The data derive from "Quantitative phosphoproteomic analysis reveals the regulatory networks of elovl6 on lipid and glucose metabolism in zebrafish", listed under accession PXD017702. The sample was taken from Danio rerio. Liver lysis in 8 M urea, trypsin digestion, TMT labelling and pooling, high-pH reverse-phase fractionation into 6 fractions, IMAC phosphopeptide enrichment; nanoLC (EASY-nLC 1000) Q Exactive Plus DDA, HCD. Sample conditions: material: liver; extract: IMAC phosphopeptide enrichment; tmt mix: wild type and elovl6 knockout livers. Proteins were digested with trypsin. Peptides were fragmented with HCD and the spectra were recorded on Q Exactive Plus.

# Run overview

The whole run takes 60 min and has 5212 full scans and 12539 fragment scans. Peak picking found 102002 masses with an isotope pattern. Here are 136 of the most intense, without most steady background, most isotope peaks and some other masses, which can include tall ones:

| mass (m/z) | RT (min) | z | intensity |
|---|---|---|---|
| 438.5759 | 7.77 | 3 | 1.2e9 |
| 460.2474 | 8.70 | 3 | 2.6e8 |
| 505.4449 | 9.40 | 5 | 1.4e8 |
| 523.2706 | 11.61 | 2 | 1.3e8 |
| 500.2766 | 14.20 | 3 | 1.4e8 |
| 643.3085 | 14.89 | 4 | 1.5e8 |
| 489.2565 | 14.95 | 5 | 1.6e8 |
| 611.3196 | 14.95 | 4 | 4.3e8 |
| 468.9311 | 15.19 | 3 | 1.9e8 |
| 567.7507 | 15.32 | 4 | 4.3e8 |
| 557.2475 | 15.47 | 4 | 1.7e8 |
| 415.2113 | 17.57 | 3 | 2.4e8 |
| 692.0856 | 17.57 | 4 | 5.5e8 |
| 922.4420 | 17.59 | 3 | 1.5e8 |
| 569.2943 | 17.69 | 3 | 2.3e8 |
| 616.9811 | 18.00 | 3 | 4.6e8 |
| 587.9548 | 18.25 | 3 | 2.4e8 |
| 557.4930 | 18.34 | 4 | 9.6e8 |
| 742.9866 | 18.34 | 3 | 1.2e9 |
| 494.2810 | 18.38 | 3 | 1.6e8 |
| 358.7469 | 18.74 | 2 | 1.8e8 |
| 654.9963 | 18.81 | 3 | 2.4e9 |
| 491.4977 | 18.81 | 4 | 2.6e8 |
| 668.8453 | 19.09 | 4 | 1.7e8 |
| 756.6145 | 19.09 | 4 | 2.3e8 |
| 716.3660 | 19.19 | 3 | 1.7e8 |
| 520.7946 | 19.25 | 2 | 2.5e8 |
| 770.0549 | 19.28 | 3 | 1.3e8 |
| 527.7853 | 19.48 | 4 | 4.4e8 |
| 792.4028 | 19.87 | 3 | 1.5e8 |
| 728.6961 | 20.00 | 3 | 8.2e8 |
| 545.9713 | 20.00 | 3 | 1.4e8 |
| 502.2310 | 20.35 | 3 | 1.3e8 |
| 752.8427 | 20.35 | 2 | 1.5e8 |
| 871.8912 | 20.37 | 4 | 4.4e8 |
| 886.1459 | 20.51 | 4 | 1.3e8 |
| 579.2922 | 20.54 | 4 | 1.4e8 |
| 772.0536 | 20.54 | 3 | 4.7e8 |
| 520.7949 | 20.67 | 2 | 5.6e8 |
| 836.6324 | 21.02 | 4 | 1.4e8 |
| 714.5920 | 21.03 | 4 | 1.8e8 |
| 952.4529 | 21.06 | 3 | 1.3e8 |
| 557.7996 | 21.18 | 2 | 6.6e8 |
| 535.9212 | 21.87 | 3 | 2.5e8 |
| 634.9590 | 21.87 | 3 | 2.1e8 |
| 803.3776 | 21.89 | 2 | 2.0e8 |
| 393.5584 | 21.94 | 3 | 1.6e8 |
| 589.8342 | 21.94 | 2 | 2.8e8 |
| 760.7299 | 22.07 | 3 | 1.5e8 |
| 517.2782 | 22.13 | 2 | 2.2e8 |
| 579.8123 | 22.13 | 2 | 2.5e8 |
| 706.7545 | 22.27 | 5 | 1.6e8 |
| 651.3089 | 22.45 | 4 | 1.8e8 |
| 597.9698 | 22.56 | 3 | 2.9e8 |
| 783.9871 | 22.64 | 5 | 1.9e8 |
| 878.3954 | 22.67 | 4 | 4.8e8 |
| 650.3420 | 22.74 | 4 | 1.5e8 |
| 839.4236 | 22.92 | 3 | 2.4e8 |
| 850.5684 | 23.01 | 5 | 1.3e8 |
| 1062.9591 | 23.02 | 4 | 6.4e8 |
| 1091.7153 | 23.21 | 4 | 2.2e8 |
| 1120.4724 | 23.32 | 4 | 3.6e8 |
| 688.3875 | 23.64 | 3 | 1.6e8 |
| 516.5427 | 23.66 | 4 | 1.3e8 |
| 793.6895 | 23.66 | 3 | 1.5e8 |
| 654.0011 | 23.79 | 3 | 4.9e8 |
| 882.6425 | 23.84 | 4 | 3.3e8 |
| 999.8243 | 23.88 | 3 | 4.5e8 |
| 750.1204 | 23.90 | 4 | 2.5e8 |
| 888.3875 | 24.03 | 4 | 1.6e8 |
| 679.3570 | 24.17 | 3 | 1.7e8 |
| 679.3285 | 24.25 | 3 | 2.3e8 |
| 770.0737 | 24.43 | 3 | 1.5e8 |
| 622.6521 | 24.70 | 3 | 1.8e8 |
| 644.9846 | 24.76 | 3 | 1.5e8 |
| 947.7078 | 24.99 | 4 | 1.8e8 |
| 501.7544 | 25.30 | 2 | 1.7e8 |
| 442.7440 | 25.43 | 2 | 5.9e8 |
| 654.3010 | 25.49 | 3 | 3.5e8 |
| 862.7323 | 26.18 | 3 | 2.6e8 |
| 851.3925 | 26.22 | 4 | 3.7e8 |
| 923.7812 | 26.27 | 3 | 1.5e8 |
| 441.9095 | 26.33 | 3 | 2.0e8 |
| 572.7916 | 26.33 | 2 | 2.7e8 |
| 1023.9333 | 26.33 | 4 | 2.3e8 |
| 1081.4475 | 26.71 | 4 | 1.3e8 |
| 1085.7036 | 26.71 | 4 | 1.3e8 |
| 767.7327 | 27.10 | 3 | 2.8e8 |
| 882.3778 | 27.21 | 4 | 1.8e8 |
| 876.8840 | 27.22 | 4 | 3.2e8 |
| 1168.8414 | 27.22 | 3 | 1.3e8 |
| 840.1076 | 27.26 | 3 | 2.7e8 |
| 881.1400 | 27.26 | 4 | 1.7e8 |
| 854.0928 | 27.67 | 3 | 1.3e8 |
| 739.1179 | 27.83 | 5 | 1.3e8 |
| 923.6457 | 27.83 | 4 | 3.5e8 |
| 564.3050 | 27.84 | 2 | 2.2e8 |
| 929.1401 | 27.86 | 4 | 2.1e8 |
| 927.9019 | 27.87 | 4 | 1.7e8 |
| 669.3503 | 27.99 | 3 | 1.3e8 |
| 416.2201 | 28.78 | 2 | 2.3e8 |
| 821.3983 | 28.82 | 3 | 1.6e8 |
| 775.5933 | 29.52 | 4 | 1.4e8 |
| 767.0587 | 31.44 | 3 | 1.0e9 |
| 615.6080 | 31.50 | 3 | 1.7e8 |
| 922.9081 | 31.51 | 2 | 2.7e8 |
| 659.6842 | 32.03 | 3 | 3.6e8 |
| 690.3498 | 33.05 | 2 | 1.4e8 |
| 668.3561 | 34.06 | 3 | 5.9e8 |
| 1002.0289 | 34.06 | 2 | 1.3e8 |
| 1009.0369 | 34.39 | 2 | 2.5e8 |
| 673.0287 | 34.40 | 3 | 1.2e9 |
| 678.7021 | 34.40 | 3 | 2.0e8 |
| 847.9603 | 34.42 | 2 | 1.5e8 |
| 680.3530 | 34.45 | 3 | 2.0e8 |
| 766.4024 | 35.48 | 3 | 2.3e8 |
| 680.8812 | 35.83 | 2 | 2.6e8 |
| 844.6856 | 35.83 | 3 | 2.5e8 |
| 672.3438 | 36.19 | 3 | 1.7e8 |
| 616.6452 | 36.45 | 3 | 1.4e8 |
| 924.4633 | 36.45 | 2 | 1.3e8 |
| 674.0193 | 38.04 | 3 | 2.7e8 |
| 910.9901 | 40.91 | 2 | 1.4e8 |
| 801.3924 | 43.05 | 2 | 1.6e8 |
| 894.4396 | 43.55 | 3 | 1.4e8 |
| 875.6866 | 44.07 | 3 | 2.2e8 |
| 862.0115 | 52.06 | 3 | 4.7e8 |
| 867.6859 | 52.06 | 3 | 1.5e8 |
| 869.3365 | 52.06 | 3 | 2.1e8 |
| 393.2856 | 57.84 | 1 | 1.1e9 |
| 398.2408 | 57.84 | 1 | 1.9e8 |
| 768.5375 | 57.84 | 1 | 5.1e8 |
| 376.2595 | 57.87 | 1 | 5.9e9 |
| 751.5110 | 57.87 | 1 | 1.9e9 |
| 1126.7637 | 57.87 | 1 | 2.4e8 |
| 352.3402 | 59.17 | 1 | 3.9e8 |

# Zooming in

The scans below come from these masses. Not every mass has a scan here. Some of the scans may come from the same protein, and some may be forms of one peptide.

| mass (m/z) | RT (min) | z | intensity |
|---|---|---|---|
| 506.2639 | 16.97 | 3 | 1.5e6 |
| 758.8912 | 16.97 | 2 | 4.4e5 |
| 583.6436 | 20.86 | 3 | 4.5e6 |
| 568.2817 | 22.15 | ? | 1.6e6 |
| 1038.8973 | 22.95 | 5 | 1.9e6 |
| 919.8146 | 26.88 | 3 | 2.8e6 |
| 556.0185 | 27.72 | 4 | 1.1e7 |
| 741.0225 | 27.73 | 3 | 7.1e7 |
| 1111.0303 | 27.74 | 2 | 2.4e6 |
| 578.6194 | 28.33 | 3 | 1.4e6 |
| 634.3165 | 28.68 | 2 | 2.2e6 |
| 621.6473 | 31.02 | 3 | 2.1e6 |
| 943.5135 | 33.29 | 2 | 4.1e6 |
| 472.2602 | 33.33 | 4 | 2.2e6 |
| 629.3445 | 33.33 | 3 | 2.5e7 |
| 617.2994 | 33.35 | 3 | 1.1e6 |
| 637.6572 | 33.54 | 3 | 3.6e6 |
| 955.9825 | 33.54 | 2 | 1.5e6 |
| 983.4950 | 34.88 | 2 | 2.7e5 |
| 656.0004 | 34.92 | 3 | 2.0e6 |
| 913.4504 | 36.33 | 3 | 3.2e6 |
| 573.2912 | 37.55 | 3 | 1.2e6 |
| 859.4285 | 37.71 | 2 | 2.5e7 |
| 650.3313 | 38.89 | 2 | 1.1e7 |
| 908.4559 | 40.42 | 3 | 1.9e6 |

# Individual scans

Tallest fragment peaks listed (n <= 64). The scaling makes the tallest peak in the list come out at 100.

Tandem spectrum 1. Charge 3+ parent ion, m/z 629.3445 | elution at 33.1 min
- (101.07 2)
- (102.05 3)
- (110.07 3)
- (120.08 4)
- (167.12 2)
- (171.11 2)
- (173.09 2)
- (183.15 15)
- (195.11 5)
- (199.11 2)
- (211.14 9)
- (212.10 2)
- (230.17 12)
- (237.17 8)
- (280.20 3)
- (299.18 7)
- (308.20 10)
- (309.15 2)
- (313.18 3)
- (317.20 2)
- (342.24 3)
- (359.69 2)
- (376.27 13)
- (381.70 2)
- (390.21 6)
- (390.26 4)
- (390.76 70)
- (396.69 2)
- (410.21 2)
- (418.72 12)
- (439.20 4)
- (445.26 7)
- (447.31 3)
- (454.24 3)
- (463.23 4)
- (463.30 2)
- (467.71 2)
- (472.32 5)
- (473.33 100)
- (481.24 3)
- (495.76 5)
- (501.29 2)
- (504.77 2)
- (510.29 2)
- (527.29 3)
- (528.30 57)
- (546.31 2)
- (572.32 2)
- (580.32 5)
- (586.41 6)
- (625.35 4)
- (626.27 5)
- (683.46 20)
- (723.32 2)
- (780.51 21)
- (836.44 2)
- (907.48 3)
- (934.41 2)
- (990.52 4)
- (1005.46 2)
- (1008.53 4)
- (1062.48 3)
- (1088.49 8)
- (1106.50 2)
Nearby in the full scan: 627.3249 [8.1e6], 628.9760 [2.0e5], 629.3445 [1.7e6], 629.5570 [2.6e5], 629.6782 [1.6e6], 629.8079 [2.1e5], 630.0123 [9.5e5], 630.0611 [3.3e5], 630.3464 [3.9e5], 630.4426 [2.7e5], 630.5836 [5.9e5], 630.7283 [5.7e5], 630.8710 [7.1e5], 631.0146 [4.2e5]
What each peak is:
* 376.27 = y(1) +K[TMT6plex]
* 473.33 = y(2) +P
* 237.17 = y(2)²⁺
* 586.41 = y(3) +I
* 683.46 = y(4) +P
* 342.24 = y(4)²⁺
* 780.51 = y(5) +P
* 390.76 = y(5)²⁺
* 317.20 = b(1) +[TMT6plex]-S
* 445.26 = b(2) +Q
* 626.27 = b(3) +T[Phospho]
* 723.32 = b(4) +P
* 934.41 = b(7) +PGG
* 1005.46 = b(8) +A
* 1106.50 = b(9) +T
* 528.30 = b(3)-H3PO4
* 625.35 = b(4)-H3PO4
* 836.44 = b(7)-H3PO4
* 907.48 = b(8)-H3PO4
* 1008.53 = b(9)-H3PO4
* 1088.49 = b(9)-H2O
* 167.12 = int(PP-CO)
* 171.11 = int(TP-CO)
* 173.09 = int(AT)
* 183.15 = int(PI-CO)
* 195.11 = int(PP)
* 199.11 = int(TP)
* 211.14 = int(PI)
* 212.10 = int(PGG)
* 308.20 = int(PPI)
* 309.15 = int(PPGG)
* 481.24 = int(PPGGAT)
* 101.07 = imm Q
* 230.17 = whole tag
Possible peptides:
- [TMT6plex]-SQT[Phospho]PPGGATPPIPK[TMT6plex] (confidence 99%)

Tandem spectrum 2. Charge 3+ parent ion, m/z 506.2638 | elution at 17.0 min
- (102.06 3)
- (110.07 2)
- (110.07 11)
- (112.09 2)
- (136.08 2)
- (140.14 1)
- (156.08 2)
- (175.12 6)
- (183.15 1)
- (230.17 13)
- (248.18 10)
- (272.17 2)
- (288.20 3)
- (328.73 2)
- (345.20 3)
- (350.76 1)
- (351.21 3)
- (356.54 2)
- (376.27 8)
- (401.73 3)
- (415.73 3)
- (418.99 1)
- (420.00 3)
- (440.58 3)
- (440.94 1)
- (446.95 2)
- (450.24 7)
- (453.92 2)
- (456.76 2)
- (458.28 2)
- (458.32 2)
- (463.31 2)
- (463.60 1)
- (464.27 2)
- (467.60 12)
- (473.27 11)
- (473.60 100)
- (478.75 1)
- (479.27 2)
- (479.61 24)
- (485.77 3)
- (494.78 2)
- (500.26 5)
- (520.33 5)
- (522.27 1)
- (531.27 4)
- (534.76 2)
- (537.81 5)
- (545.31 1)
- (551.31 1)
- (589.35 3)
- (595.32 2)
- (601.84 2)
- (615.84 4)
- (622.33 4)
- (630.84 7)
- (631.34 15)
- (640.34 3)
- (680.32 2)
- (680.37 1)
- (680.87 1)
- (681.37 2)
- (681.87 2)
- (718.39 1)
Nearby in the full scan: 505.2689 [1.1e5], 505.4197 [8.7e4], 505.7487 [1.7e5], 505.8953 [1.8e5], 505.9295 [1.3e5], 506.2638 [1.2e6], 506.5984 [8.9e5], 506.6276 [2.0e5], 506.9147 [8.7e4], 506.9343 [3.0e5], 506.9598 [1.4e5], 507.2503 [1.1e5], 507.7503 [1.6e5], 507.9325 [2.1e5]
What each peak is:
* 376.27 = y(1) +K[TMT6plex]
* 463.31 = y(2) +S
* 520.33 = y(3) +G
* 345.20 = b(1) +[TMT6plex]-D
* 458.28 = b(2) +L
* 545.31 = b(3) +S
* 351.21 = b(4)²⁺ +R
* 415.73 = b(5)²⁺ +E
* 589.35 = y(4)-H3PO4
* 718.39 = y(5)-H3PO4
* 537.81 = y(8)-H3PO4²⁺
* 450.24 = b(6)-H3PO4²⁺
* 478.75 = b(7)-H3PO4²⁺
* 522.27 = b(8)-H3PO4²⁺
* 473.60 = precursor-H3PO4³⁺
* 500.26 = precursor-H2O³⁺
* 102.06 = imm E
* 112.09 = imm R-NH3
* 230.17 = whole tag
Possible peptides:
- [TMT6plex]-DLSRES[Phospho]GSK[TMT6plex] (confidence 99%)

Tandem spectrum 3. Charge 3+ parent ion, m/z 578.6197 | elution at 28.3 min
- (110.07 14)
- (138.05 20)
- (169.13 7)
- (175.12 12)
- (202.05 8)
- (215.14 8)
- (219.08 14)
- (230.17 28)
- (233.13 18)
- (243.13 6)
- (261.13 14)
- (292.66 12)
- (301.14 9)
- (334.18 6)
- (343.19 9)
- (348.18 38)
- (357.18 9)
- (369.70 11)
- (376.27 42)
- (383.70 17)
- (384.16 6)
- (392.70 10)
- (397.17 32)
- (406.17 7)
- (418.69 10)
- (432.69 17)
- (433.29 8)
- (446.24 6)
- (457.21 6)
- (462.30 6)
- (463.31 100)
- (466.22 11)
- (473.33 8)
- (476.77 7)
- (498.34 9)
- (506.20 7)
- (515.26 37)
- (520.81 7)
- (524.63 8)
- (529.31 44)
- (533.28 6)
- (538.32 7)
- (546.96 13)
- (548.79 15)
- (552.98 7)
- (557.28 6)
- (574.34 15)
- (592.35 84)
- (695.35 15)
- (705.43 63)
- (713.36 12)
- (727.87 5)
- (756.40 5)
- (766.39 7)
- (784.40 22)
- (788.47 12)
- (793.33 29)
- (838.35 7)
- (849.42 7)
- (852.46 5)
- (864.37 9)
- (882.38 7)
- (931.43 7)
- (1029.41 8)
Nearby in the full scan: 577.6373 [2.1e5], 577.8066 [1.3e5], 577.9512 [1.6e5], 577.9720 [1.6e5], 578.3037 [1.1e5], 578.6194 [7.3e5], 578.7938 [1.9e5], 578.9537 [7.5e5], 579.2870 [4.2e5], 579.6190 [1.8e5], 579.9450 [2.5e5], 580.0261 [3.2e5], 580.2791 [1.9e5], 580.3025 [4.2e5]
What each peak is:
* 376.27 = y(1) +K[TMT6plex]
* 463.31 = y(2) +S
* 592.35 = y(3) +E
* 705.43 = y(4) +L
* 852.46 = y(5) +M[Oxidation]
* 446.24 = b(2) +[TMT6plex]-SE
* 882.38 = b(6)
* 1029.41 = b(7) +M[Oxidation]
* 574.34 = y(3)-H2O
* 788.47 = y(5)-CH4SO
* 515.26 = b(3)-H3PO4
* 713.36 = b(5)-H3PO4
* 793.33 = b(5)-H2O
* 784.40 = b(6)-H3PO4
* 864.37 = b(6)-H2O
* 931.43 = b(7)-H3PO4
* 557.28 = precursor-CH4SO³⁺
* 215.14 = int(LE-CO)
* 219.08 = int(AM[Oxidation])
* 233.13 = int(M[Oxidation]L-CO)
* 243.13 = int(LE)
* 261.13 = int(M[Oxidation]L)
* 230.17 = whole tag
Possible peptides:
- [TMT6plex]-SES[Phospho]PTAM[Oxidation]LESK[TMT6plex] (confidence 95%)

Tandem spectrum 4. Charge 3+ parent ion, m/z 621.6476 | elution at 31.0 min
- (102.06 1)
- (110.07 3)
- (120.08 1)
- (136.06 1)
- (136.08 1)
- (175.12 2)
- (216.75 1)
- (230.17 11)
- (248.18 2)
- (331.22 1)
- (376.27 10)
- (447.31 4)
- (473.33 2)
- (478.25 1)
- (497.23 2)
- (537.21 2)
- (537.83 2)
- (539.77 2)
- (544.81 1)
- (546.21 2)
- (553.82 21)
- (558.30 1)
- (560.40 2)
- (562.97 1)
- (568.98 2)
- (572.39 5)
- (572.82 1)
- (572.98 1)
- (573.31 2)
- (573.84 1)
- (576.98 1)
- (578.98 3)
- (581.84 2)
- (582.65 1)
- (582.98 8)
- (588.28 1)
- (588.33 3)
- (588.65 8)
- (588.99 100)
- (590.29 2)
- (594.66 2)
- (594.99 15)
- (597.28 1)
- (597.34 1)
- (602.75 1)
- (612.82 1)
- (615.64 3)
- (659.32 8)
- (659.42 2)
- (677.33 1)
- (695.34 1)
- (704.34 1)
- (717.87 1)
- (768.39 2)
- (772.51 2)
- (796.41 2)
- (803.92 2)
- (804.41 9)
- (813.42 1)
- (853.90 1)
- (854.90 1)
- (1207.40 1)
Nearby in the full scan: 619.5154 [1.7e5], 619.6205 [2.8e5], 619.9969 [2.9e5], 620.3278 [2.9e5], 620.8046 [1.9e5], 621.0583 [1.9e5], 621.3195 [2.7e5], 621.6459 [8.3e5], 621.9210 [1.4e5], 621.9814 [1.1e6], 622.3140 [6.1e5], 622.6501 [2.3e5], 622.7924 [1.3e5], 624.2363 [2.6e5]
What each peak is: no assignments
Possible peptides: not identified

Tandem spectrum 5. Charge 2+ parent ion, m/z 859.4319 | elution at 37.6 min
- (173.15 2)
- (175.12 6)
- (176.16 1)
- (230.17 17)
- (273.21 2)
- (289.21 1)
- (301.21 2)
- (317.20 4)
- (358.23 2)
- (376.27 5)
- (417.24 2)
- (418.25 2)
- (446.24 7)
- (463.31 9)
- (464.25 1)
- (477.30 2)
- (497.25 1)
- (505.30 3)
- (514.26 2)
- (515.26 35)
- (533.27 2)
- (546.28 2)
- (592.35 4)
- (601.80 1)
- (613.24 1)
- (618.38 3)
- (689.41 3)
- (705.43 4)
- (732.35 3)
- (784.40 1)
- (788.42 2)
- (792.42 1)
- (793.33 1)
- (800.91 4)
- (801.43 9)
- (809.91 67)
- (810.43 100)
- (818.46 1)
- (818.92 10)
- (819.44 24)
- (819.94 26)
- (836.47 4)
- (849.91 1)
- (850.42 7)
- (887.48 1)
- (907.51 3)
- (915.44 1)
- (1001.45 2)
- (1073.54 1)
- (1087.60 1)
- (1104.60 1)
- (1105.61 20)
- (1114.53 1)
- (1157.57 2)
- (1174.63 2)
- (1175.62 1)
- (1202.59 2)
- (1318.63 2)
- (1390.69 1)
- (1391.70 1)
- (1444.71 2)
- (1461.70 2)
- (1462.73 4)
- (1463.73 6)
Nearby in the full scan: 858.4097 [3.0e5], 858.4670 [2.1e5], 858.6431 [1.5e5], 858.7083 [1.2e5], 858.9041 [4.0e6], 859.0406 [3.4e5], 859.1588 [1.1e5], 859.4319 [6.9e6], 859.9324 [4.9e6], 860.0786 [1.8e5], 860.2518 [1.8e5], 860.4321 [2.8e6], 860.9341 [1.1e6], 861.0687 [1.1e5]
Compared with scan 3, the neutral mass is about 15.99 Da lighter. Shared peaks include that scan's b(2), y(1), y(2), y(3) and y(4). Moved by the same mass: scan 3's y(5) to 836.47.
What each peak is:
* 376.27 = y(1) +K[TMT6plex]
* 463.31 = y(2) +S
* 592.35 = y(3) +E
* 705.43 = y(4) +L
* 836.47 = y(5) +M
* 907.51 = y(6) +A
* 1105.61 = y(8) +PT
* 317.20 = b(1) +[TMT6plex]-S
* 446.24 = b(2) +E
* 613.24 = b(3) +S[Phospho]
* 818.46 = y(5)-H2O
* 819.44 = y(5)-NH3
* 1087.60 = y(8)-H2O
* 1174.63 = y(9)-H3PO4
* 515.26 = b(3)-H3PO4
* 793.33 = b(5)-H2O
* 784.40 = b(6)-H3PO4
* 915.44 = b(7)-H3PO4
* 1157.57 = b(9)-H3PO4
* 289.21 = a(1)
* 418.25 = a(2)
* 810.43 = precursor-H3PO4²⁺
* 850.42 = precursor-H2O²⁺
* 230.17 = whole tag
Possible peptides:
- [TMT6plex]-SES[Phospho]PTAMLESK[TMT6plex] (confidence 99%)

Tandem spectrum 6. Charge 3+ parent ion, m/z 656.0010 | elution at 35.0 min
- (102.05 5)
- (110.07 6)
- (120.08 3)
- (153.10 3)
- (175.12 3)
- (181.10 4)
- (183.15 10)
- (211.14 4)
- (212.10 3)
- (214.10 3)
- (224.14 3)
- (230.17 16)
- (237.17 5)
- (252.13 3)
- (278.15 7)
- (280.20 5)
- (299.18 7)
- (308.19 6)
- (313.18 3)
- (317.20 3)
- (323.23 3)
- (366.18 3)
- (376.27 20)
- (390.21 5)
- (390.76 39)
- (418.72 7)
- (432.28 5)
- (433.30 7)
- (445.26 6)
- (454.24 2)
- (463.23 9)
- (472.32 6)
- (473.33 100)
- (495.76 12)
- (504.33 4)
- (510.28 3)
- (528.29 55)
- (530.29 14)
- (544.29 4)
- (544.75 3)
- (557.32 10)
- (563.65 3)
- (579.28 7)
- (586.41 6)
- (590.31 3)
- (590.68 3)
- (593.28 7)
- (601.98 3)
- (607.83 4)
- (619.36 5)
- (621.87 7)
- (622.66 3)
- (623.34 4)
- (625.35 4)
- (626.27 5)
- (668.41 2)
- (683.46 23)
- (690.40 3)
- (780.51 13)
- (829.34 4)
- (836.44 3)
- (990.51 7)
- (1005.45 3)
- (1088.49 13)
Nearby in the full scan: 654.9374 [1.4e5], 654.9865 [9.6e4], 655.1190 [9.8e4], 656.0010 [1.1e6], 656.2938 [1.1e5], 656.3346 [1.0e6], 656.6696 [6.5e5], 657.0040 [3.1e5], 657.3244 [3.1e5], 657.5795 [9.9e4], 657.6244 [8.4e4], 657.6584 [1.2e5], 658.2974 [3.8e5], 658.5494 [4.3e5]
Relative to scan 1, this peptide measures about 79.97 Da heavier. The peaks in common include scan 1's b(8), y(1), y(2), y(2)²⁺, y(3), y(4), y(5) and y(5)²⁺.
What each peak is:
* 376.27 = y(1) +K[TMT6plex]
* 473.33 = y(2) +P
* 237.17 = y(2)²⁺
* 586.41 = y(3) +I
* 683.46 = y(4) +P
* 780.51 = y(5) +P
* 390.76 = y(5)²⁺
* 317.20 = b(1) +[TMT6plex]-S
* 445.26 = b(2) +Q
* 626.27 = b(3) +T[Phospho]
* 1005.45 = b(8)
* 432.28 = y(6)-H3PO4²⁺
* 621.87 = y(11)-H3PO4²⁺
* 528.29 = b(3)-H3PO4
* 625.35 = b(4)-H3PO4
* 836.44 = b(7)-H3PO4
* 1088.49 = b(9)-H3PO4
* 623.34 = precursor-H3PO4³⁺
* 183.15 = int(PI-CO)
* 211.14 = int(PI)
* 212.10 = int(PGG)
* 252.13 = int(PPG)
* 308.19 = int(PPI)
* 230.17 = whole tag
Possible peptides:
- [TMT6plex]-SQT[Phospho]PPGGAT[Phospho]PPIPK[TMT6plex] (confidence 99%)

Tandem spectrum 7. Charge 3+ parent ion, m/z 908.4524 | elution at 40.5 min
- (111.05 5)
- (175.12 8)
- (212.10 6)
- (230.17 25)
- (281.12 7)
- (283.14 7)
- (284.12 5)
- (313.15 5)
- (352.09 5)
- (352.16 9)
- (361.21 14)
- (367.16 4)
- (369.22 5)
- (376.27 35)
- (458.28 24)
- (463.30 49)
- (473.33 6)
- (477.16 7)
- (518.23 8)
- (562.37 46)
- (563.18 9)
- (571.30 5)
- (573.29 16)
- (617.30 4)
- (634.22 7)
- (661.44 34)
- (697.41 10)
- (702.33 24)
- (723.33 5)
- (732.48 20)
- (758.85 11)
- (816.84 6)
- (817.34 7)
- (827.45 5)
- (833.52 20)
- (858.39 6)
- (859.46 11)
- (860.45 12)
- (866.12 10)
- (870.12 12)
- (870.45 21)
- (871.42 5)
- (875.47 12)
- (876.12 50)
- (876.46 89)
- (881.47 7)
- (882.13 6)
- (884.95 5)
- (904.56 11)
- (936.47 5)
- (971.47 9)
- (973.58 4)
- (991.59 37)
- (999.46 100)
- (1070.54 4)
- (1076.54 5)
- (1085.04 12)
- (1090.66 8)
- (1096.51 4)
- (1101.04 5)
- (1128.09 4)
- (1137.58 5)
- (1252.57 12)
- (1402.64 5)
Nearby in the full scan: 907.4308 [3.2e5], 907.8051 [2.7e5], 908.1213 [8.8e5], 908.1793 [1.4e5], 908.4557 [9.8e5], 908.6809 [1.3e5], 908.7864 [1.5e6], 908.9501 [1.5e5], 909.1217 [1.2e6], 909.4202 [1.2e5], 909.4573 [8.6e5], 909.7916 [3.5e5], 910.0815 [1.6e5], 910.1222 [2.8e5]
What each peak is:
* 376.27 = y(1) +K[TMT6plex]
* 463.30 = y(2) +S
* 562.37 = y(3) +V
* 661.44 = y(4) +V
* 732.48 = y(5) +A
* 833.52 = y(6) +T
* 904.56 = y(7) +A
* 991.59 = y(8) +S
* 1090.66 = y(9) +V
* 361.21 = b(1) +[TMT6plex]-M
* 573.29 = b(3) +PD
* 702.33 = b(4) +E
* 999.46 = b(7) +PAE
* 1096.51 = b(8) +P
* 973.58 = y(8)-H2O
* 1252.57 = b(10)-H3PO4
* 971.47 = a(7)
* 283.14 = int(PNA)
* 352.09 = int(PSS[Phospho])
* 563.18 = int(PSS[Phospho]PN)
* 634.22 = int(PSS[Phospho]PNA)
* 230.17 = whole tag
Possible peptides:
- [TMT6plex]-MPDEPAEPSS[Phospho]PNAVSATAVVSK[TMT6plex] with an M+1 precursor (confidence 80%)
- [TMT6plex]-MPDEPAEPS[Phospho]SPNAVSATAVVSK[TMT6plex] with an M+1 precursor (confidence 20%)

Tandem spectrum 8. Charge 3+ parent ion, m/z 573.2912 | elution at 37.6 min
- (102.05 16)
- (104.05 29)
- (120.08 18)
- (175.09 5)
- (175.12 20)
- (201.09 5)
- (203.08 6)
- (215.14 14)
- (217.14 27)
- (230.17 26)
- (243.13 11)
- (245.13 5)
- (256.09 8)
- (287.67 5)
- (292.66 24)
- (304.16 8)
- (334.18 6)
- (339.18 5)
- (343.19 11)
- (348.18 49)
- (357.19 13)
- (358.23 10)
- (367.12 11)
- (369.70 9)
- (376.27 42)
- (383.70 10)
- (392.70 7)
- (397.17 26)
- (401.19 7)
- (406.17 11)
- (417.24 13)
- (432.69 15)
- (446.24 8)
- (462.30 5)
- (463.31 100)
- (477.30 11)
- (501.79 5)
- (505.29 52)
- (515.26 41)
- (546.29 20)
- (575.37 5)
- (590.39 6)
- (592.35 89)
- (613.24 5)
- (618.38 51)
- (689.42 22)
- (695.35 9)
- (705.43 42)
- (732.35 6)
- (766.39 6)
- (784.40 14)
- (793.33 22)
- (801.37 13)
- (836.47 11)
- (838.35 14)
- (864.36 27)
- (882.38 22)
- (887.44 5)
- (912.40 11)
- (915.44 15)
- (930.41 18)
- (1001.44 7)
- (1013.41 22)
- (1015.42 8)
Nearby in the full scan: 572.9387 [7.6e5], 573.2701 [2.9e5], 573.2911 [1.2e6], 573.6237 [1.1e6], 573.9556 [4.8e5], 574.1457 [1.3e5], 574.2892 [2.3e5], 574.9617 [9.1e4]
Same neutral mass as scan 5, at another charge and at about the same time. The peaks in common include scan 5's b(2), b(3), y(1), y(2), y(3), y(4) and y(5).
What each peak is:
* 376.27 = y(1) +K[TMT6plex]
* 463.31 = y(2) +S
* 592.35 = y(3) +E
* 705.43 = y(4) +L
* 836.47 = y(5) +M
* 446.24 = b(2) +[TMT6plex]-SE
* 613.24 = b(3) +S[Phospho]
* 882.38 = b(6) +PTA
* 1013.41 = b(7) +M
* 287.67 = y(3)-H2O²⁺
* 515.26 = b(3)-H3PO4
* 793.33 = b(5)-H2O
* 784.40 = b(6)-H3PO4
* 864.36 = b(6)-H2O
* 915.44 = b(7)-H3PO4
* 175.09 = int(AM-CO)
* 203.08 = int(AM)
* 215.14 = int(LE-CO)
* 217.14 = int(ML-CO)
* 243.13 = int(LE)
* 245.13 = int(ML)
* 102.05 = imm E
* 104.05 = imm M
* 230.17 = whole tag
Possible peptides:
- [TMT6plex]-SES[Phospho]PTAMLESK[TMT6plex] (confidence 85%)

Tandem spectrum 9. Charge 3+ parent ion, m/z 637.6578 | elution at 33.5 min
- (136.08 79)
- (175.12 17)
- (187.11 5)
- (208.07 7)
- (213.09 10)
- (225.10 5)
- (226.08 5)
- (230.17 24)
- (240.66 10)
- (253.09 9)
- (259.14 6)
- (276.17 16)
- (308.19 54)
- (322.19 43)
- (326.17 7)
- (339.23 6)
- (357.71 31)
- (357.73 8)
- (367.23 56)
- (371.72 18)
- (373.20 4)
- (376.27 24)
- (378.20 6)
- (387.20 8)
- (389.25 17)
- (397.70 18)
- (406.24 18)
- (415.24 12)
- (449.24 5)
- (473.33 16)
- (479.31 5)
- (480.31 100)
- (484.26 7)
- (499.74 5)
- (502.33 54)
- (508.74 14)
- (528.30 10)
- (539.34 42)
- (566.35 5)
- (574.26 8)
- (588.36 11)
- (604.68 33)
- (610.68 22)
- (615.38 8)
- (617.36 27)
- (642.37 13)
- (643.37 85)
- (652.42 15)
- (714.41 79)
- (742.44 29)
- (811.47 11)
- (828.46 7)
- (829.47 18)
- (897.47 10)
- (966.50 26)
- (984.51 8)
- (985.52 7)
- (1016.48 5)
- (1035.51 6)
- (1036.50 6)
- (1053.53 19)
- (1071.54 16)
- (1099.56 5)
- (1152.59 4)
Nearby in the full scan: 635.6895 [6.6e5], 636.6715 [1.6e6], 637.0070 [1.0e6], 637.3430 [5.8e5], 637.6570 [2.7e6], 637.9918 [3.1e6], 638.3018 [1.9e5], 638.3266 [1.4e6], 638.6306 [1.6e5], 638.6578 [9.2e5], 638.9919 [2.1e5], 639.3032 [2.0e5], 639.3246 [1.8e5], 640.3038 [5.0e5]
What each peak is:
* 175.12 = y(1) +R
* 276.17 = y(2) +T
* 389.25 = y(3) +I
* 502.33 = y(4) +L
* 617.36 = y(5) +D
* 714.41 = y(6) +P
* 357.71 = y(6)²⁺
* 828.46 = y(7) +N
* 367.23 = b(1) +[TMT6plex]-H
* 480.31 = b(2) +L
* 240.66 = b(2)²⁺
* 643.37 = b(3) +Y
* 322.19 = b(3)²⁺
* 742.44 = b(4) +V
* 371.72 = b(4)²⁺
* 829.47 = b(5) +S
* 415.24 = b(5)²⁺
* 259.14 = y(2)-NH3
* 897.47 = y(8)-H3PO4
* 449.24 = y(8)-H3PO4²⁺
* 984.51 = y(9)-H3PO4
* 1071.54 = y(10)-H3PO4
* 811.47 = b(5)-H2O
* 406.24 = b(5)-H2O²⁺
* 985.52 = b(7)-H3PO4
* 1099.56 = b(8)-H3PO4
* 339.23 = a(1)
* 615.38 = a(3)
* 187.11 = int(VS)
* 213.09 = int(PD)
* 326.17 = int(PDL)
* 136.08 = imm Y
* 230.17 = whole tag
Possible peptides:
- [TMT6plex]-HLYVSSS[Phospho]NPDLITR (confidence 90%)
- [TMT6plex]-HLYVSS[Phospho]SNPDLITR (confidence 5%)

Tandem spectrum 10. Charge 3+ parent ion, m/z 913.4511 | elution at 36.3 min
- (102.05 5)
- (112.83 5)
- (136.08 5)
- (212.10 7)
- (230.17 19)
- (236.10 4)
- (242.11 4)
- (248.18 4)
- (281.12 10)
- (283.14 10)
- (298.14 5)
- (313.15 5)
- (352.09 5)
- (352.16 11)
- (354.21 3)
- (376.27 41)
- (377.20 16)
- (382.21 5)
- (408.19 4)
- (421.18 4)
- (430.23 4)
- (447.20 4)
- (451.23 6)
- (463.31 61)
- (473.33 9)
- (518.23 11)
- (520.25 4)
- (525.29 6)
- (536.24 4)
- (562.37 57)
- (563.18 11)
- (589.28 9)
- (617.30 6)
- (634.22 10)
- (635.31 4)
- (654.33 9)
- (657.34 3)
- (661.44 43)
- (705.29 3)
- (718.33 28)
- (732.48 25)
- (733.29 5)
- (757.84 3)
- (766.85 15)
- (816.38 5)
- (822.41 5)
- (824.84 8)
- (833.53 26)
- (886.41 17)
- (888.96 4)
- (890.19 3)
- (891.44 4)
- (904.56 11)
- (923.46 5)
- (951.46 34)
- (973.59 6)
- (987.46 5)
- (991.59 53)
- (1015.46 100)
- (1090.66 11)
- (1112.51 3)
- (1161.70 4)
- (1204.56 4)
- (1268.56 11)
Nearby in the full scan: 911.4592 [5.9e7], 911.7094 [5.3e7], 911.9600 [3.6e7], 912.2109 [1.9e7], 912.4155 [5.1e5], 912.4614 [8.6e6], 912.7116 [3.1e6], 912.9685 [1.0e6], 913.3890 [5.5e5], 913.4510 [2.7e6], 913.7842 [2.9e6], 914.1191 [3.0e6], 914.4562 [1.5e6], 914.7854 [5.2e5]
What each peak is:
* 376.27 = y(1) +K[TMT6plex]
* 463.31 = y(2) +S
* 562.37 = y(3) +V
* 661.44 = y(4) +V
* 732.48 = y(5) +A
* 833.53 = y(6) +T
* 904.56 = y(7) +A
* 991.59 = y(8) +S
* 1090.66 = y(9) +V
* 1161.70 = y(10) +A
* 377.20 = b(1) +[TMT6plex]-M[Oxidation]
* 589.28 = b(3) +PD
* 718.33 = b(4) +E
* 886.41 = b(6) +PA
* 1015.46 = b(7) +E
* 1112.51 = b(8) +P
* 973.59 = y(8)-H2O
* 525.29 = b(3)-CH4SO
* 654.33 = b(4)-CH4SO
* 822.41 = b(6)-CH4SO
* 951.46 = b(7)-CH4SO
* 1268.56 = b(10)-H3PO4
* 987.46 = a(7)
* 212.10 = int(PN)
* 283.14 = int(PNA)
* 298.14 = int(EPA)
* 352.09 = int(PSS[Phospho])
* 382.21 = int(PNAV)
* 563.18 = int(PSS[Phospho]PN)
* 634.22 = int(PSS[Phospho]PNA)
* 102.05 = imm E
* 230.17 = whole tag
Possible peptides:
- [TMT6plex]-M[Oxidation]PDEPAEPSS[Phospho]PNAVSATAVVSK[TMT6plex] (confidence 75%)
- [TMT6plex]-M[Oxidation]PDEPAEPS[Phospho]SPNAVSATAVVSK[TMT6plex] (confidence 20%)

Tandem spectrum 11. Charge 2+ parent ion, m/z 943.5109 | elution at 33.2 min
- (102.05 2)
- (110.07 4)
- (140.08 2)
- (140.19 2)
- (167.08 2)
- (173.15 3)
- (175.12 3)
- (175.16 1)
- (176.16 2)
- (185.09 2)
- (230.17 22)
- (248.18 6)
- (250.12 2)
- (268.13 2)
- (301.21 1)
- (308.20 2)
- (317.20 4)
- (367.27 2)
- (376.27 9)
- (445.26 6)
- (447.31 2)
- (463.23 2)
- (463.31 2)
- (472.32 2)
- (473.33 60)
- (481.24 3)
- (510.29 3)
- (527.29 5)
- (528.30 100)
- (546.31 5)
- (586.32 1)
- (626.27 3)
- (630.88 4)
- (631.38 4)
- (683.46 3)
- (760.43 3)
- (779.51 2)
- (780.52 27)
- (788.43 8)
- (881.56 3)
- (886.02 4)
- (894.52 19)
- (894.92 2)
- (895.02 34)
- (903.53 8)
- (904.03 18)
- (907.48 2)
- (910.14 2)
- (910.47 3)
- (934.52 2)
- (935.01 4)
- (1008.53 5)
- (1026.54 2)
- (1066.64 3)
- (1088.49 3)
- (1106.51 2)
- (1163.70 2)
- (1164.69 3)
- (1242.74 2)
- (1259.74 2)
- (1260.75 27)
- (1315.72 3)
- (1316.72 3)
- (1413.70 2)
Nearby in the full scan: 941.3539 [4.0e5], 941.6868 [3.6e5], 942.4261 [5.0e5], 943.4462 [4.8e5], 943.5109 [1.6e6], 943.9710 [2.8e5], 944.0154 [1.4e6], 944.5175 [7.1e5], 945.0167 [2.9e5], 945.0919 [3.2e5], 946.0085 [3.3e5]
Same neutral mass as scan 1, in a different charge state and at about the same time. Recurring here: scan 1's b(1), b(2), b(3), b(9), y(1), y(2), y(4) and y(5).
What each peak is:
* 376.27 = y(1) +K[TMT6plex]
* 473.33 = y(2) +P
* 683.46 = y(4) +PI
* 780.52 = y(5) +P
* 881.56 = y(6) +T
* 1066.64 = y(9) +GGA
* 1163.70 = y(10) +P
* 1260.75 = y(11) +P
* 630.88 = y(11)²⁺
* 317.20 = b(1) +[TMT6plex]-S
* 445.26 = b(2) +Q
* 626.27 = b(3) +T[Phospho]
* 1106.51 = b(9)
* 1413.70 = b(12) +PPI
* 1242.74 = y(11)-H2O
* 528.30 = b(3)-H3PO4
* 907.48 = b(8)-H3PO4
* 1008.53 = b(9)-H3PO4
* 1088.49 = b(9)-H2O
* 1315.72 = b(12)-H3PO4
* 894.52 = precursor-H3PO4²⁺
* 308.20 = int(PPI)
* 481.24 = int(PPGGAT)
* 230.17 = whole tag
* 631.38 = y(11)²⁺+i
* 895.02 = precursor-H3PO4²⁺+i
* 1164.69 = y(10)+i
* 1316.72 = b(12)-H3PO4+i
Possible peptides:
- [TMT6plex]-SQT[Phospho]PPGGATPPIPK[TMT6plex] (confidence 99%)

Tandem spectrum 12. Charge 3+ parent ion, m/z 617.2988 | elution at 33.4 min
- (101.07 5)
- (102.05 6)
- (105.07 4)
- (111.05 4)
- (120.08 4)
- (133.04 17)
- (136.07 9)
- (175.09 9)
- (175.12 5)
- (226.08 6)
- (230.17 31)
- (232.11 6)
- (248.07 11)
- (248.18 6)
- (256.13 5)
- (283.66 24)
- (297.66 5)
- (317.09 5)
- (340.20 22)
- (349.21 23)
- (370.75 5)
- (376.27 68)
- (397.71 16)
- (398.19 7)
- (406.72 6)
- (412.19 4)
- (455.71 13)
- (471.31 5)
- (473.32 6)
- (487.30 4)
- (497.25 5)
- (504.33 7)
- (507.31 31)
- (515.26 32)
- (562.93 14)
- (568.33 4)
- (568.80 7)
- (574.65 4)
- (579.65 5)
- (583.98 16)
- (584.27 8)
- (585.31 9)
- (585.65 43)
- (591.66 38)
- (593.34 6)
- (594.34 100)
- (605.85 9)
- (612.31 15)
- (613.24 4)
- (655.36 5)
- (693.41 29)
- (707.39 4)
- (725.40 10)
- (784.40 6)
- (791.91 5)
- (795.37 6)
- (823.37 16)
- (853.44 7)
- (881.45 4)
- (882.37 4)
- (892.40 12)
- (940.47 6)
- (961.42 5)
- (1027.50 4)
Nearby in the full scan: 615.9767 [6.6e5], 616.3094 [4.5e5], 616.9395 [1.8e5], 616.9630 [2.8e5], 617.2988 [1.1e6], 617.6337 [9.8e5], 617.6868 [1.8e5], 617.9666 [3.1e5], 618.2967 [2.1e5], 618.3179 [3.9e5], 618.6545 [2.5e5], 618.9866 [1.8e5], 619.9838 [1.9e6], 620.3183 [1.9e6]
What each peak is:
* 376.27 = y(1) +K[TMT6plex]
* 507.31 = y(2) +M
* 594.34 = y(3) +S
* 693.41 = y(4) +V
* 853.44 = y(5) +C[Carbamidomethyl]
* 940.47 = y(6) +S
* 1027.50 = y(7) +S
* 613.24 = b(3) +[TMT6plex]-ESS[Phospho]
* 823.37 = b(5) +PL
* 515.26 = b(3)-H3PO4
* 612.31 = b(4)-H3PO4
* 725.40 = b(5)-H3PO4
* 892.40 = b(6)-H2O
* 795.37 = a(5)
* 248.07 = int(SC[Carbamidomethyl])
* 102.05 = imm E
* 133.04 = imm C(cam)
* 230.17 = whole tag
Possible peptides:
- [TMT6plex]-ESS[Phospho]PLSSC[Carbamidomethyl]VSMK[TMT6plex] (confidence 70%)
- [TMT6plex]-ES[Phospho]SPLSSC[Carbamidomethyl]VSMK[TMT6plex] (confidence 25%)

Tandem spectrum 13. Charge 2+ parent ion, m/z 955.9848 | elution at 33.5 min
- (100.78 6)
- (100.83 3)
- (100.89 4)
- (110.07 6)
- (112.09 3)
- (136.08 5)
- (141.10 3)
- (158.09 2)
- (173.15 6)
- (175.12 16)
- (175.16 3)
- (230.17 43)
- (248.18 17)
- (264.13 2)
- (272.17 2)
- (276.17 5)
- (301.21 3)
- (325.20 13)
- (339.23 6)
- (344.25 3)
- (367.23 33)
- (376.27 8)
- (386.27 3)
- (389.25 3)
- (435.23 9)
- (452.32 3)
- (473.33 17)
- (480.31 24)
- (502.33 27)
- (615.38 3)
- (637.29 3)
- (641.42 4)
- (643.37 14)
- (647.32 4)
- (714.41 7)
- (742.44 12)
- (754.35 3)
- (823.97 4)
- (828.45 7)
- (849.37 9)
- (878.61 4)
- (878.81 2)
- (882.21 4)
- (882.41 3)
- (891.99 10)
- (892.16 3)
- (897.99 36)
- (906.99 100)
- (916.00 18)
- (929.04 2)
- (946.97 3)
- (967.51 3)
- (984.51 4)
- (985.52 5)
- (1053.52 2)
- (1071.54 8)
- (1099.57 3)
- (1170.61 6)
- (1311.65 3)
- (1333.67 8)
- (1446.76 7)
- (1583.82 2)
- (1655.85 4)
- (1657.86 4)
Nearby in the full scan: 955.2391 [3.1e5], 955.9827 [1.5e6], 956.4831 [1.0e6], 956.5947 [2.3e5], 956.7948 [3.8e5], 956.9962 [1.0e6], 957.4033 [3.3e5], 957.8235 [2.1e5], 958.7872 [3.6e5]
What each peak is:
* 175.12 = y(1) +R
* 276.17 = y(2) +T
* 389.25 = y(3) +I
* 502.33 = y(4) +L
* 714.41 = y(6) +PD
* 828.45 = y(7) +N
* 367.23 = b(1) +[TMT6plex]-H
* 480.31 = b(2) +L
* 643.37 = b(3) +Y
* 742.44 = b(4) +V
* 158.09 = y(1)-NH3
* 984.51 = y(9)-H3PO4
* 1071.54 = y(10)-H3PO4
* 1170.61 = y(11)-H3PO4
* 1333.67 = y(12)-H3PO4
* 1446.76 = y(13)-H3PO4
* 985.52 = b(7)-H3PO4
* 1099.57 = b(8)-H3PO4
* 1311.65 = b(10)-H3PO4
* 339.23 = a(1)
* 452.32 = a(2)
* 615.38 = a(3)
* 906.99 = precursor-H3PO4²⁺
* 946.97 = precursor-H2O²⁺
* 110.07 = imm H
* 112.09 = imm R-NH3
* 136.08 = imm Y
* 230.17 = whole tag
Possible peptides:
- [TMT6plex]-HLYVSSS[Phospho]NPDLITR (confidence 50%)
- [TMT6plex]-HLYVSS[Phospho]SNPDLITR (confidence 35%)
- [TMT6plex]-HLYVS[Phospho]SSNPDLITR (confidence 15%)

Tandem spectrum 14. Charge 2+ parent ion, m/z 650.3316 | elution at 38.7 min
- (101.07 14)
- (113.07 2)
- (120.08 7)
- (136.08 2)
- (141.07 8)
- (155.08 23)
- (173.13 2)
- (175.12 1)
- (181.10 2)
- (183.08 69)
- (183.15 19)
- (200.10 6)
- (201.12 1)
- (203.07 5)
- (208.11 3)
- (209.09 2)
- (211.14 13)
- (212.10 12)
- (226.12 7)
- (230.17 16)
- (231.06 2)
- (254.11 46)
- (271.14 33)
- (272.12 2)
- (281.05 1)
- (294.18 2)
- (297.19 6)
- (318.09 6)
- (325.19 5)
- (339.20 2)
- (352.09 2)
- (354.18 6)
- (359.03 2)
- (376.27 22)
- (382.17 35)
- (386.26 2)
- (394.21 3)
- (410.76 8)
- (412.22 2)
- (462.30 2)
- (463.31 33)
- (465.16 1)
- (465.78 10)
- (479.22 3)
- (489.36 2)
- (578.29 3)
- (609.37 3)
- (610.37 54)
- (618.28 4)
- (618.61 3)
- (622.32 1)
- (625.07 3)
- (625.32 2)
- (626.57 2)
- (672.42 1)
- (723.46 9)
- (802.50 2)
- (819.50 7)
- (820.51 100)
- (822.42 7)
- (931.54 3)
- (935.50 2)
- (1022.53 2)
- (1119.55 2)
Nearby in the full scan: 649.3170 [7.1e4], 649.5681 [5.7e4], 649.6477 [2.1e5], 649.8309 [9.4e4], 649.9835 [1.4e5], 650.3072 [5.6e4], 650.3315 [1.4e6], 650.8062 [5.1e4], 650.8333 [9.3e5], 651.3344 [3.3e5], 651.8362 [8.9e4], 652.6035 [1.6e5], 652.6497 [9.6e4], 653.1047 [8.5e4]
What each peak is:
* 376.27 = y(1) +K[TMT6plex]
* 463.31 = y(2) +S
* 610.37 = y(3) +F
* 723.46 = y(4) +I
* 820.51 = y(5) +P
* 410.76 = y(5)²⁺
* 281.05 = b(2) +[Acetyl]-S[Phospho]A
* 352.09 = b(3) +A
* 802.50 = y(5)-H2O
* 931.54 = y(6)-NH3
* 465.78 = y(6)-H2O²⁺
* 183.08 = b(2)-H3PO4
* 254.11 = b(3)-H3PO4
* 382.17 = b(4)-H3PO4
* 479.22 = b(5)-H3PO4
* 183.15 = int(PI-CO)
* 200.10 = int(AQ)
* 211.14 = int(PI)
* 226.12 = int(QP)
* 271.14 = int(AAQ)
* 339.20 = int(QPI)
* 101.07 = imm Q
* 120.08 = imm F
* 230.17 = whole tag
Possible peptides:
- [Acetyl]-S[Phospho]AAQPIFSK[TMT6plex] (confidence 99%)

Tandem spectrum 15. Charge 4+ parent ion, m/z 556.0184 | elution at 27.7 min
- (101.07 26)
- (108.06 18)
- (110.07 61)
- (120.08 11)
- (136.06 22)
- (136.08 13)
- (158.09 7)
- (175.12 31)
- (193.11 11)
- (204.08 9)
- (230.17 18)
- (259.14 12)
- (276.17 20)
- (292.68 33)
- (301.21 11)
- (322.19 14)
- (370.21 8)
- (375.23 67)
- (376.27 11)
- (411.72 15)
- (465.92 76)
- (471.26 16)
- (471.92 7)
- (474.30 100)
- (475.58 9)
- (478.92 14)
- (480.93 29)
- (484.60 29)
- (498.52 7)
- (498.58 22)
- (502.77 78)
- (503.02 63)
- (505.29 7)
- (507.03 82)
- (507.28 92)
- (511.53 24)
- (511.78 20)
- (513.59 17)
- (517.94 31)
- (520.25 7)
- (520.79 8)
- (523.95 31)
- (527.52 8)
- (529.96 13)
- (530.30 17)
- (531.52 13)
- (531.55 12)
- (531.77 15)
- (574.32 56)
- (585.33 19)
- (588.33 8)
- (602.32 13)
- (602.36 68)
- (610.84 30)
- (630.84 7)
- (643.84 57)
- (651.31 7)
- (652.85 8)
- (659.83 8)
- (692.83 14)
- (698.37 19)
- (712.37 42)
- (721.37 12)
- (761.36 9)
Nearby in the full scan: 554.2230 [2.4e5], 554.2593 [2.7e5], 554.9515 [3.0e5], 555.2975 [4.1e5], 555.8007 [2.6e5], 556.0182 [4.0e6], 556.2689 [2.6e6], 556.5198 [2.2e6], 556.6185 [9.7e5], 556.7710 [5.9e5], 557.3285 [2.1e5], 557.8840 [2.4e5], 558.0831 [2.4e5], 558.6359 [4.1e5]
What each peak is:
* 175.12 = y(1) +R
* 276.17 = y(2) +T
* 375.23 = y(3) +V
* 474.30 = y(4) +V
* 602.36 = y(5) +Q
* 370.21 = y(6)²⁺ +H
* 301.21 = b(1) +[TMT6plex]-A
* 505.29 = b(3) +FG
* 520.25 = b(7)²⁺
* 651.31 = b(9)²⁺ +VY
* 158.09 = y(1)-NH3
* 259.14 = y(2)-NH3
* 585.33 = y(5)-NH3
* 292.68 = y(5)-H2O²⁺
* 574.32 = b(4)-H3PO4
* 471.26 = b(7)-H3PO4²⁺
* 520.79 = b(8)-H3PO4²⁺
* 602.32 = b(9)-H3PO4²⁺
* 692.83 = b(10)-H3PO4²⁺
* 761.36 = b(11)-H3PO4²⁺
* 531.52 = precursor-H3PO4⁴⁺
* 101.07 = imm Q
* 110.07 = imm H
* 120.08 = imm F
* 136.08 = imm Y
* 230.17 = whole tag
* 531.77 = precursor-H3PO4⁴⁺+i
Possible peptides:
- [TMT6plex]-AFGS[Phospho]PNRVYT[Phospho]HQVVTR (confidence 85%)
- [TMT6plex]-AFGS[Phospho]PNRVY[Phospho]THQVVTR (confidence 10%)

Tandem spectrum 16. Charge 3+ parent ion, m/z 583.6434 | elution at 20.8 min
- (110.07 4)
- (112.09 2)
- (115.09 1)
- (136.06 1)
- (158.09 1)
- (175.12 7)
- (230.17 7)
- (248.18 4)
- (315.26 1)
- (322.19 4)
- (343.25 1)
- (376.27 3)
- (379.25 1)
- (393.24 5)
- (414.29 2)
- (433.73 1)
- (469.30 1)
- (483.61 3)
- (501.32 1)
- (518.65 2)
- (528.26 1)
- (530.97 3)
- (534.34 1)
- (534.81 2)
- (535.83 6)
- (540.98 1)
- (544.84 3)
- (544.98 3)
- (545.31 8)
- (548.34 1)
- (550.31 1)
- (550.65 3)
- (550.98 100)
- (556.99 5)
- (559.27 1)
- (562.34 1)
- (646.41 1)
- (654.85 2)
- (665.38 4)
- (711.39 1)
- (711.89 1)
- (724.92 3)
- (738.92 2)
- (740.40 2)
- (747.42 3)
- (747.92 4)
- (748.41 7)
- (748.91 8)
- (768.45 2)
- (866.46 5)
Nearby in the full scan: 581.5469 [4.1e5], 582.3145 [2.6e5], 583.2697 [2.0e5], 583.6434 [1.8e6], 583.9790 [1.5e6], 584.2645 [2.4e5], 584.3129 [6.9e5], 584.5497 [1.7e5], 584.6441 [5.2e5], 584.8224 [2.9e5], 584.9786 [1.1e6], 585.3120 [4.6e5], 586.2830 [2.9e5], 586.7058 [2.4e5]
What each peak is:
* 175.12 = y(1) +R
* 322.19 = y(2) +F
* 343.25 = b(1) +[TMT6plex]-I
* 414.29 = b(2) +A
* 501.32 = b(3) +S
* 393.24 = b(5)²⁺ +QR
* 562.34 = b(8)²⁺ +PIQ
* 158.09 = y(1)-NH3
* 528.26 = y(4)-H3PO4
* 866.46 = y(7)-H3PO4
* 433.73 = y(7)-H3PO4²⁺
* 654.85 = y(11)-H3PO4²⁺
* 768.45 = b(5)-NH3
* 665.38 = b(10)-H3PO4²⁺
* 738.92 = b(11)-H3PO4²⁺
* 315.26 = a(1)
* 550.98 = precursor-H3PO4³⁺
* 110.07 = imm H
* 112.09 = imm R-NH3
* 230.17 = whole tag
Possible peptides:
- [TMT6plex]-IASQRPIQHS[Phospho]FR (confidence 99%)

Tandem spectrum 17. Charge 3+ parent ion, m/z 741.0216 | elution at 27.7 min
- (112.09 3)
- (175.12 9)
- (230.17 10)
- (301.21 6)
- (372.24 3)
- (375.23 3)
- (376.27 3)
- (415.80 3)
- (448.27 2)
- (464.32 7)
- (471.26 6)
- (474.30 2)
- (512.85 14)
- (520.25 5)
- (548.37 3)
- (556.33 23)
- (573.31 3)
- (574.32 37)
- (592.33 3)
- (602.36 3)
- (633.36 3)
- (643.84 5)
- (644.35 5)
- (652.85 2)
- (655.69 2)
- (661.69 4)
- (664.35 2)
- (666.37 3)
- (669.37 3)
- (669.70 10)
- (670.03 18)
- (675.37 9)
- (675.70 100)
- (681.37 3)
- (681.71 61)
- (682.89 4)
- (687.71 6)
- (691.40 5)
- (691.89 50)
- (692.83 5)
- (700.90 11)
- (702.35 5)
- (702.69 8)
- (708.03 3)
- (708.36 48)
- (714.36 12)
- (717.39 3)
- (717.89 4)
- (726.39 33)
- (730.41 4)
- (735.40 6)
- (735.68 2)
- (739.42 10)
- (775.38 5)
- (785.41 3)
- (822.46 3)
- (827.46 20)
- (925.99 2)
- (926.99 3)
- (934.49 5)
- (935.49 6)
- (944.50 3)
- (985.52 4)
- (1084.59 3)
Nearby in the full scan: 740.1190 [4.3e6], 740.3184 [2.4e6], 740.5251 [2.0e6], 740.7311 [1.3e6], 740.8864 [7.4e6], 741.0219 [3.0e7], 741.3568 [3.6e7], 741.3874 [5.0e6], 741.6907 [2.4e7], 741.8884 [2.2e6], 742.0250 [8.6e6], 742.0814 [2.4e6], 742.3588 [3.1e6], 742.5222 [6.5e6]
The same neutral mass as scan 15, in a different charge state and at about the same time. Shared peaks include scan 15's b(1), b(7)²⁺, y(1), y(3), y(4) and y(5).
What each peak is:
* 175.12 = y(1) +R
* 375.23 = y(3) +VT
* 474.30 = y(4) +V
* 602.36 = y(5) +Q
* 739.42 = y(6) +H
* 775.38 = y(12)²⁺
* 301.21 = b(1) +[TMT6plex]-A
* 448.27 = b(2) +F
* 520.25 = b(7)²⁺
* 822.46 = y(7)-H3PO4
* 985.52 = y(8)-H3PO4
* 1084.59 = y(9)-H3PO4
* 726.39 = y(12)-H3PO4²⁺
* 574.32 = b(4)-H3PO4
* 785.41 = b(6)-H3PO4
* 471.26 = b(7)-H3PO4²⁺
* 692.83 = b(10)-H3PO4²⁺
* 708.36 = precursor-H3PO4³⁺
* 112.09 = imm R-NH3
* 230.17 = whole tag
Possible peptides:
- [TMT6plex]-AFGS[Phospho]PNRVYT[Phospho]HQVVTR (confidence 99%)

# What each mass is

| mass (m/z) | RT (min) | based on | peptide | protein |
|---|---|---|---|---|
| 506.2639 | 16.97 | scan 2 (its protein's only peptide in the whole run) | [TMT6plex]-DLSRES[Phospho]GSK[TMT6plex] | srsf4 (rests on one peptide) |
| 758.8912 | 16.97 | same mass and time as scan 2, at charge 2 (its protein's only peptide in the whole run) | [TMT6plex]-DLSRES[Phospho]GSK[TMT6plex] | srsf4 (rests on one peptide) |
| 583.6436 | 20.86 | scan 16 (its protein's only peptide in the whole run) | [TMT6plex]-IASQRPIQHS[Phospho]FR | itih3b.1 (rests on one peptide) |
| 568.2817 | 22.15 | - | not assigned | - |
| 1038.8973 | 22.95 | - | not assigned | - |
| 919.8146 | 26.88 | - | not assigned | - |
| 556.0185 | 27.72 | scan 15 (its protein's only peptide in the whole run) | [TMT6plex]-AFGS[Phospho]PNRVYT[Phospho]HQVVTR (site uncertain) | cdk7 (rests on one peptide) |
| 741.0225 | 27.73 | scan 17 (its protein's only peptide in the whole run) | [TMT6plex]-AFGS[Phospho]PNRVYT[Phospho]HQVVTR | cdk7 (rests on one peptide) |
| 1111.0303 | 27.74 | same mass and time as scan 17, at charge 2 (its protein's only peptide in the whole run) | [TMT6plex]-AFGS[Phospho]PNRVYT[Phospho]HQVVTR | cdk7 (rests on one peptide) |
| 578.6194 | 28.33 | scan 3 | [TMT6plex]-SES[Phospho]PTAM[Oxidation]LESK[TMT6plex] | brd3b |
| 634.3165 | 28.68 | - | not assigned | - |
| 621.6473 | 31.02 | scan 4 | not assigned | - |
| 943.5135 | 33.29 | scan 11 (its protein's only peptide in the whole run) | [TMT6plex]-SQT[Phospho]PPGGATPPIPK[TMT6plex] | med1 (rests on one peptide) |
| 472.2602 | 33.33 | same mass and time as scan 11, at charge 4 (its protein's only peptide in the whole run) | [TMT6plex]-SQT[Phospho]PPGGATPPIPK[TMT6plex] | med1 (rests on one peptide) |
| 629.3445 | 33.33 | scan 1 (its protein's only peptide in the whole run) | [TMT6plex]-SQT[Phospho]PPGGATPPIPK[TMT6plex] | med1 (rests on one peptide) |
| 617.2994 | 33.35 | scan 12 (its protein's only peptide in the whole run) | [TMT6plex]-ESS[Phospho]PLSSC[Carbamidomethyl]VSMK[TMT6plex] (site uncertain) | si:ch211-214b16.3 (rests on one peptide) |
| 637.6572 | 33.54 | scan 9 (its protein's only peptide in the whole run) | [TMT6plex]-HLYVSSS[Phospho]NPDLITR (site uncertain) | ptpn21 (rests on one peptide) |
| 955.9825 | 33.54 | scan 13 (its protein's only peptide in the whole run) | [TMT6plex]-HLYVSSS[Phospho]NPDLITR (site uncertain) | ptpn21 (rests on one peptide) |
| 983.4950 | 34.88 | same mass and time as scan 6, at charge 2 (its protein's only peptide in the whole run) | [TMT6plex]-SQT[Phospho]PPGGAT[Phospho]PPIPK[TMT6plex] | med1 (rests on one peptide) |
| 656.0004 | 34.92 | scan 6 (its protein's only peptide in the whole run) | [TMT6plex]-SQT[Phospho]PPGGAT[Phospho]PPIPK[TMT6plex] | med1 (rests on one peptide) |
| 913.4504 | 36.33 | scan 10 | [TMT6plex]-M[Oxidation]PDEPAEPSS[Phospho]PNAVSATAVVSK[TMT6plex] (site uncertain) | brd3b |
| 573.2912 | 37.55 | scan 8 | [TMT6plex]-SES[Phospho]PTAMLESK[TMT6plex] | brd3b |
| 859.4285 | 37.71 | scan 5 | [TMT6plex]-SES[Phospho]PTAMLESK[TMT6plex] | brd3b |
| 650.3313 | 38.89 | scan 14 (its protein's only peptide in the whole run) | [Acetyl]-S[Phospho]AAQPIFSK[TMT6plex] | gamt (rests on one peptide) |
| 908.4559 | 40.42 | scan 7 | [TMT6plex]-MPDEPAEPSS[Phospho]PNAVSATAVVSK[TMT6plex] with an M+1 precursor (site uncertain) | brd3b |

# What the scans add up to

- Scans 3, 5, 7, 8 and 10: 2 peptides of Bromodomain-containing protein 3b isoform X1 (brd3b, A0AC58JHJ2). These scans cover residues 244-254 and 398-419 of its 730 residues.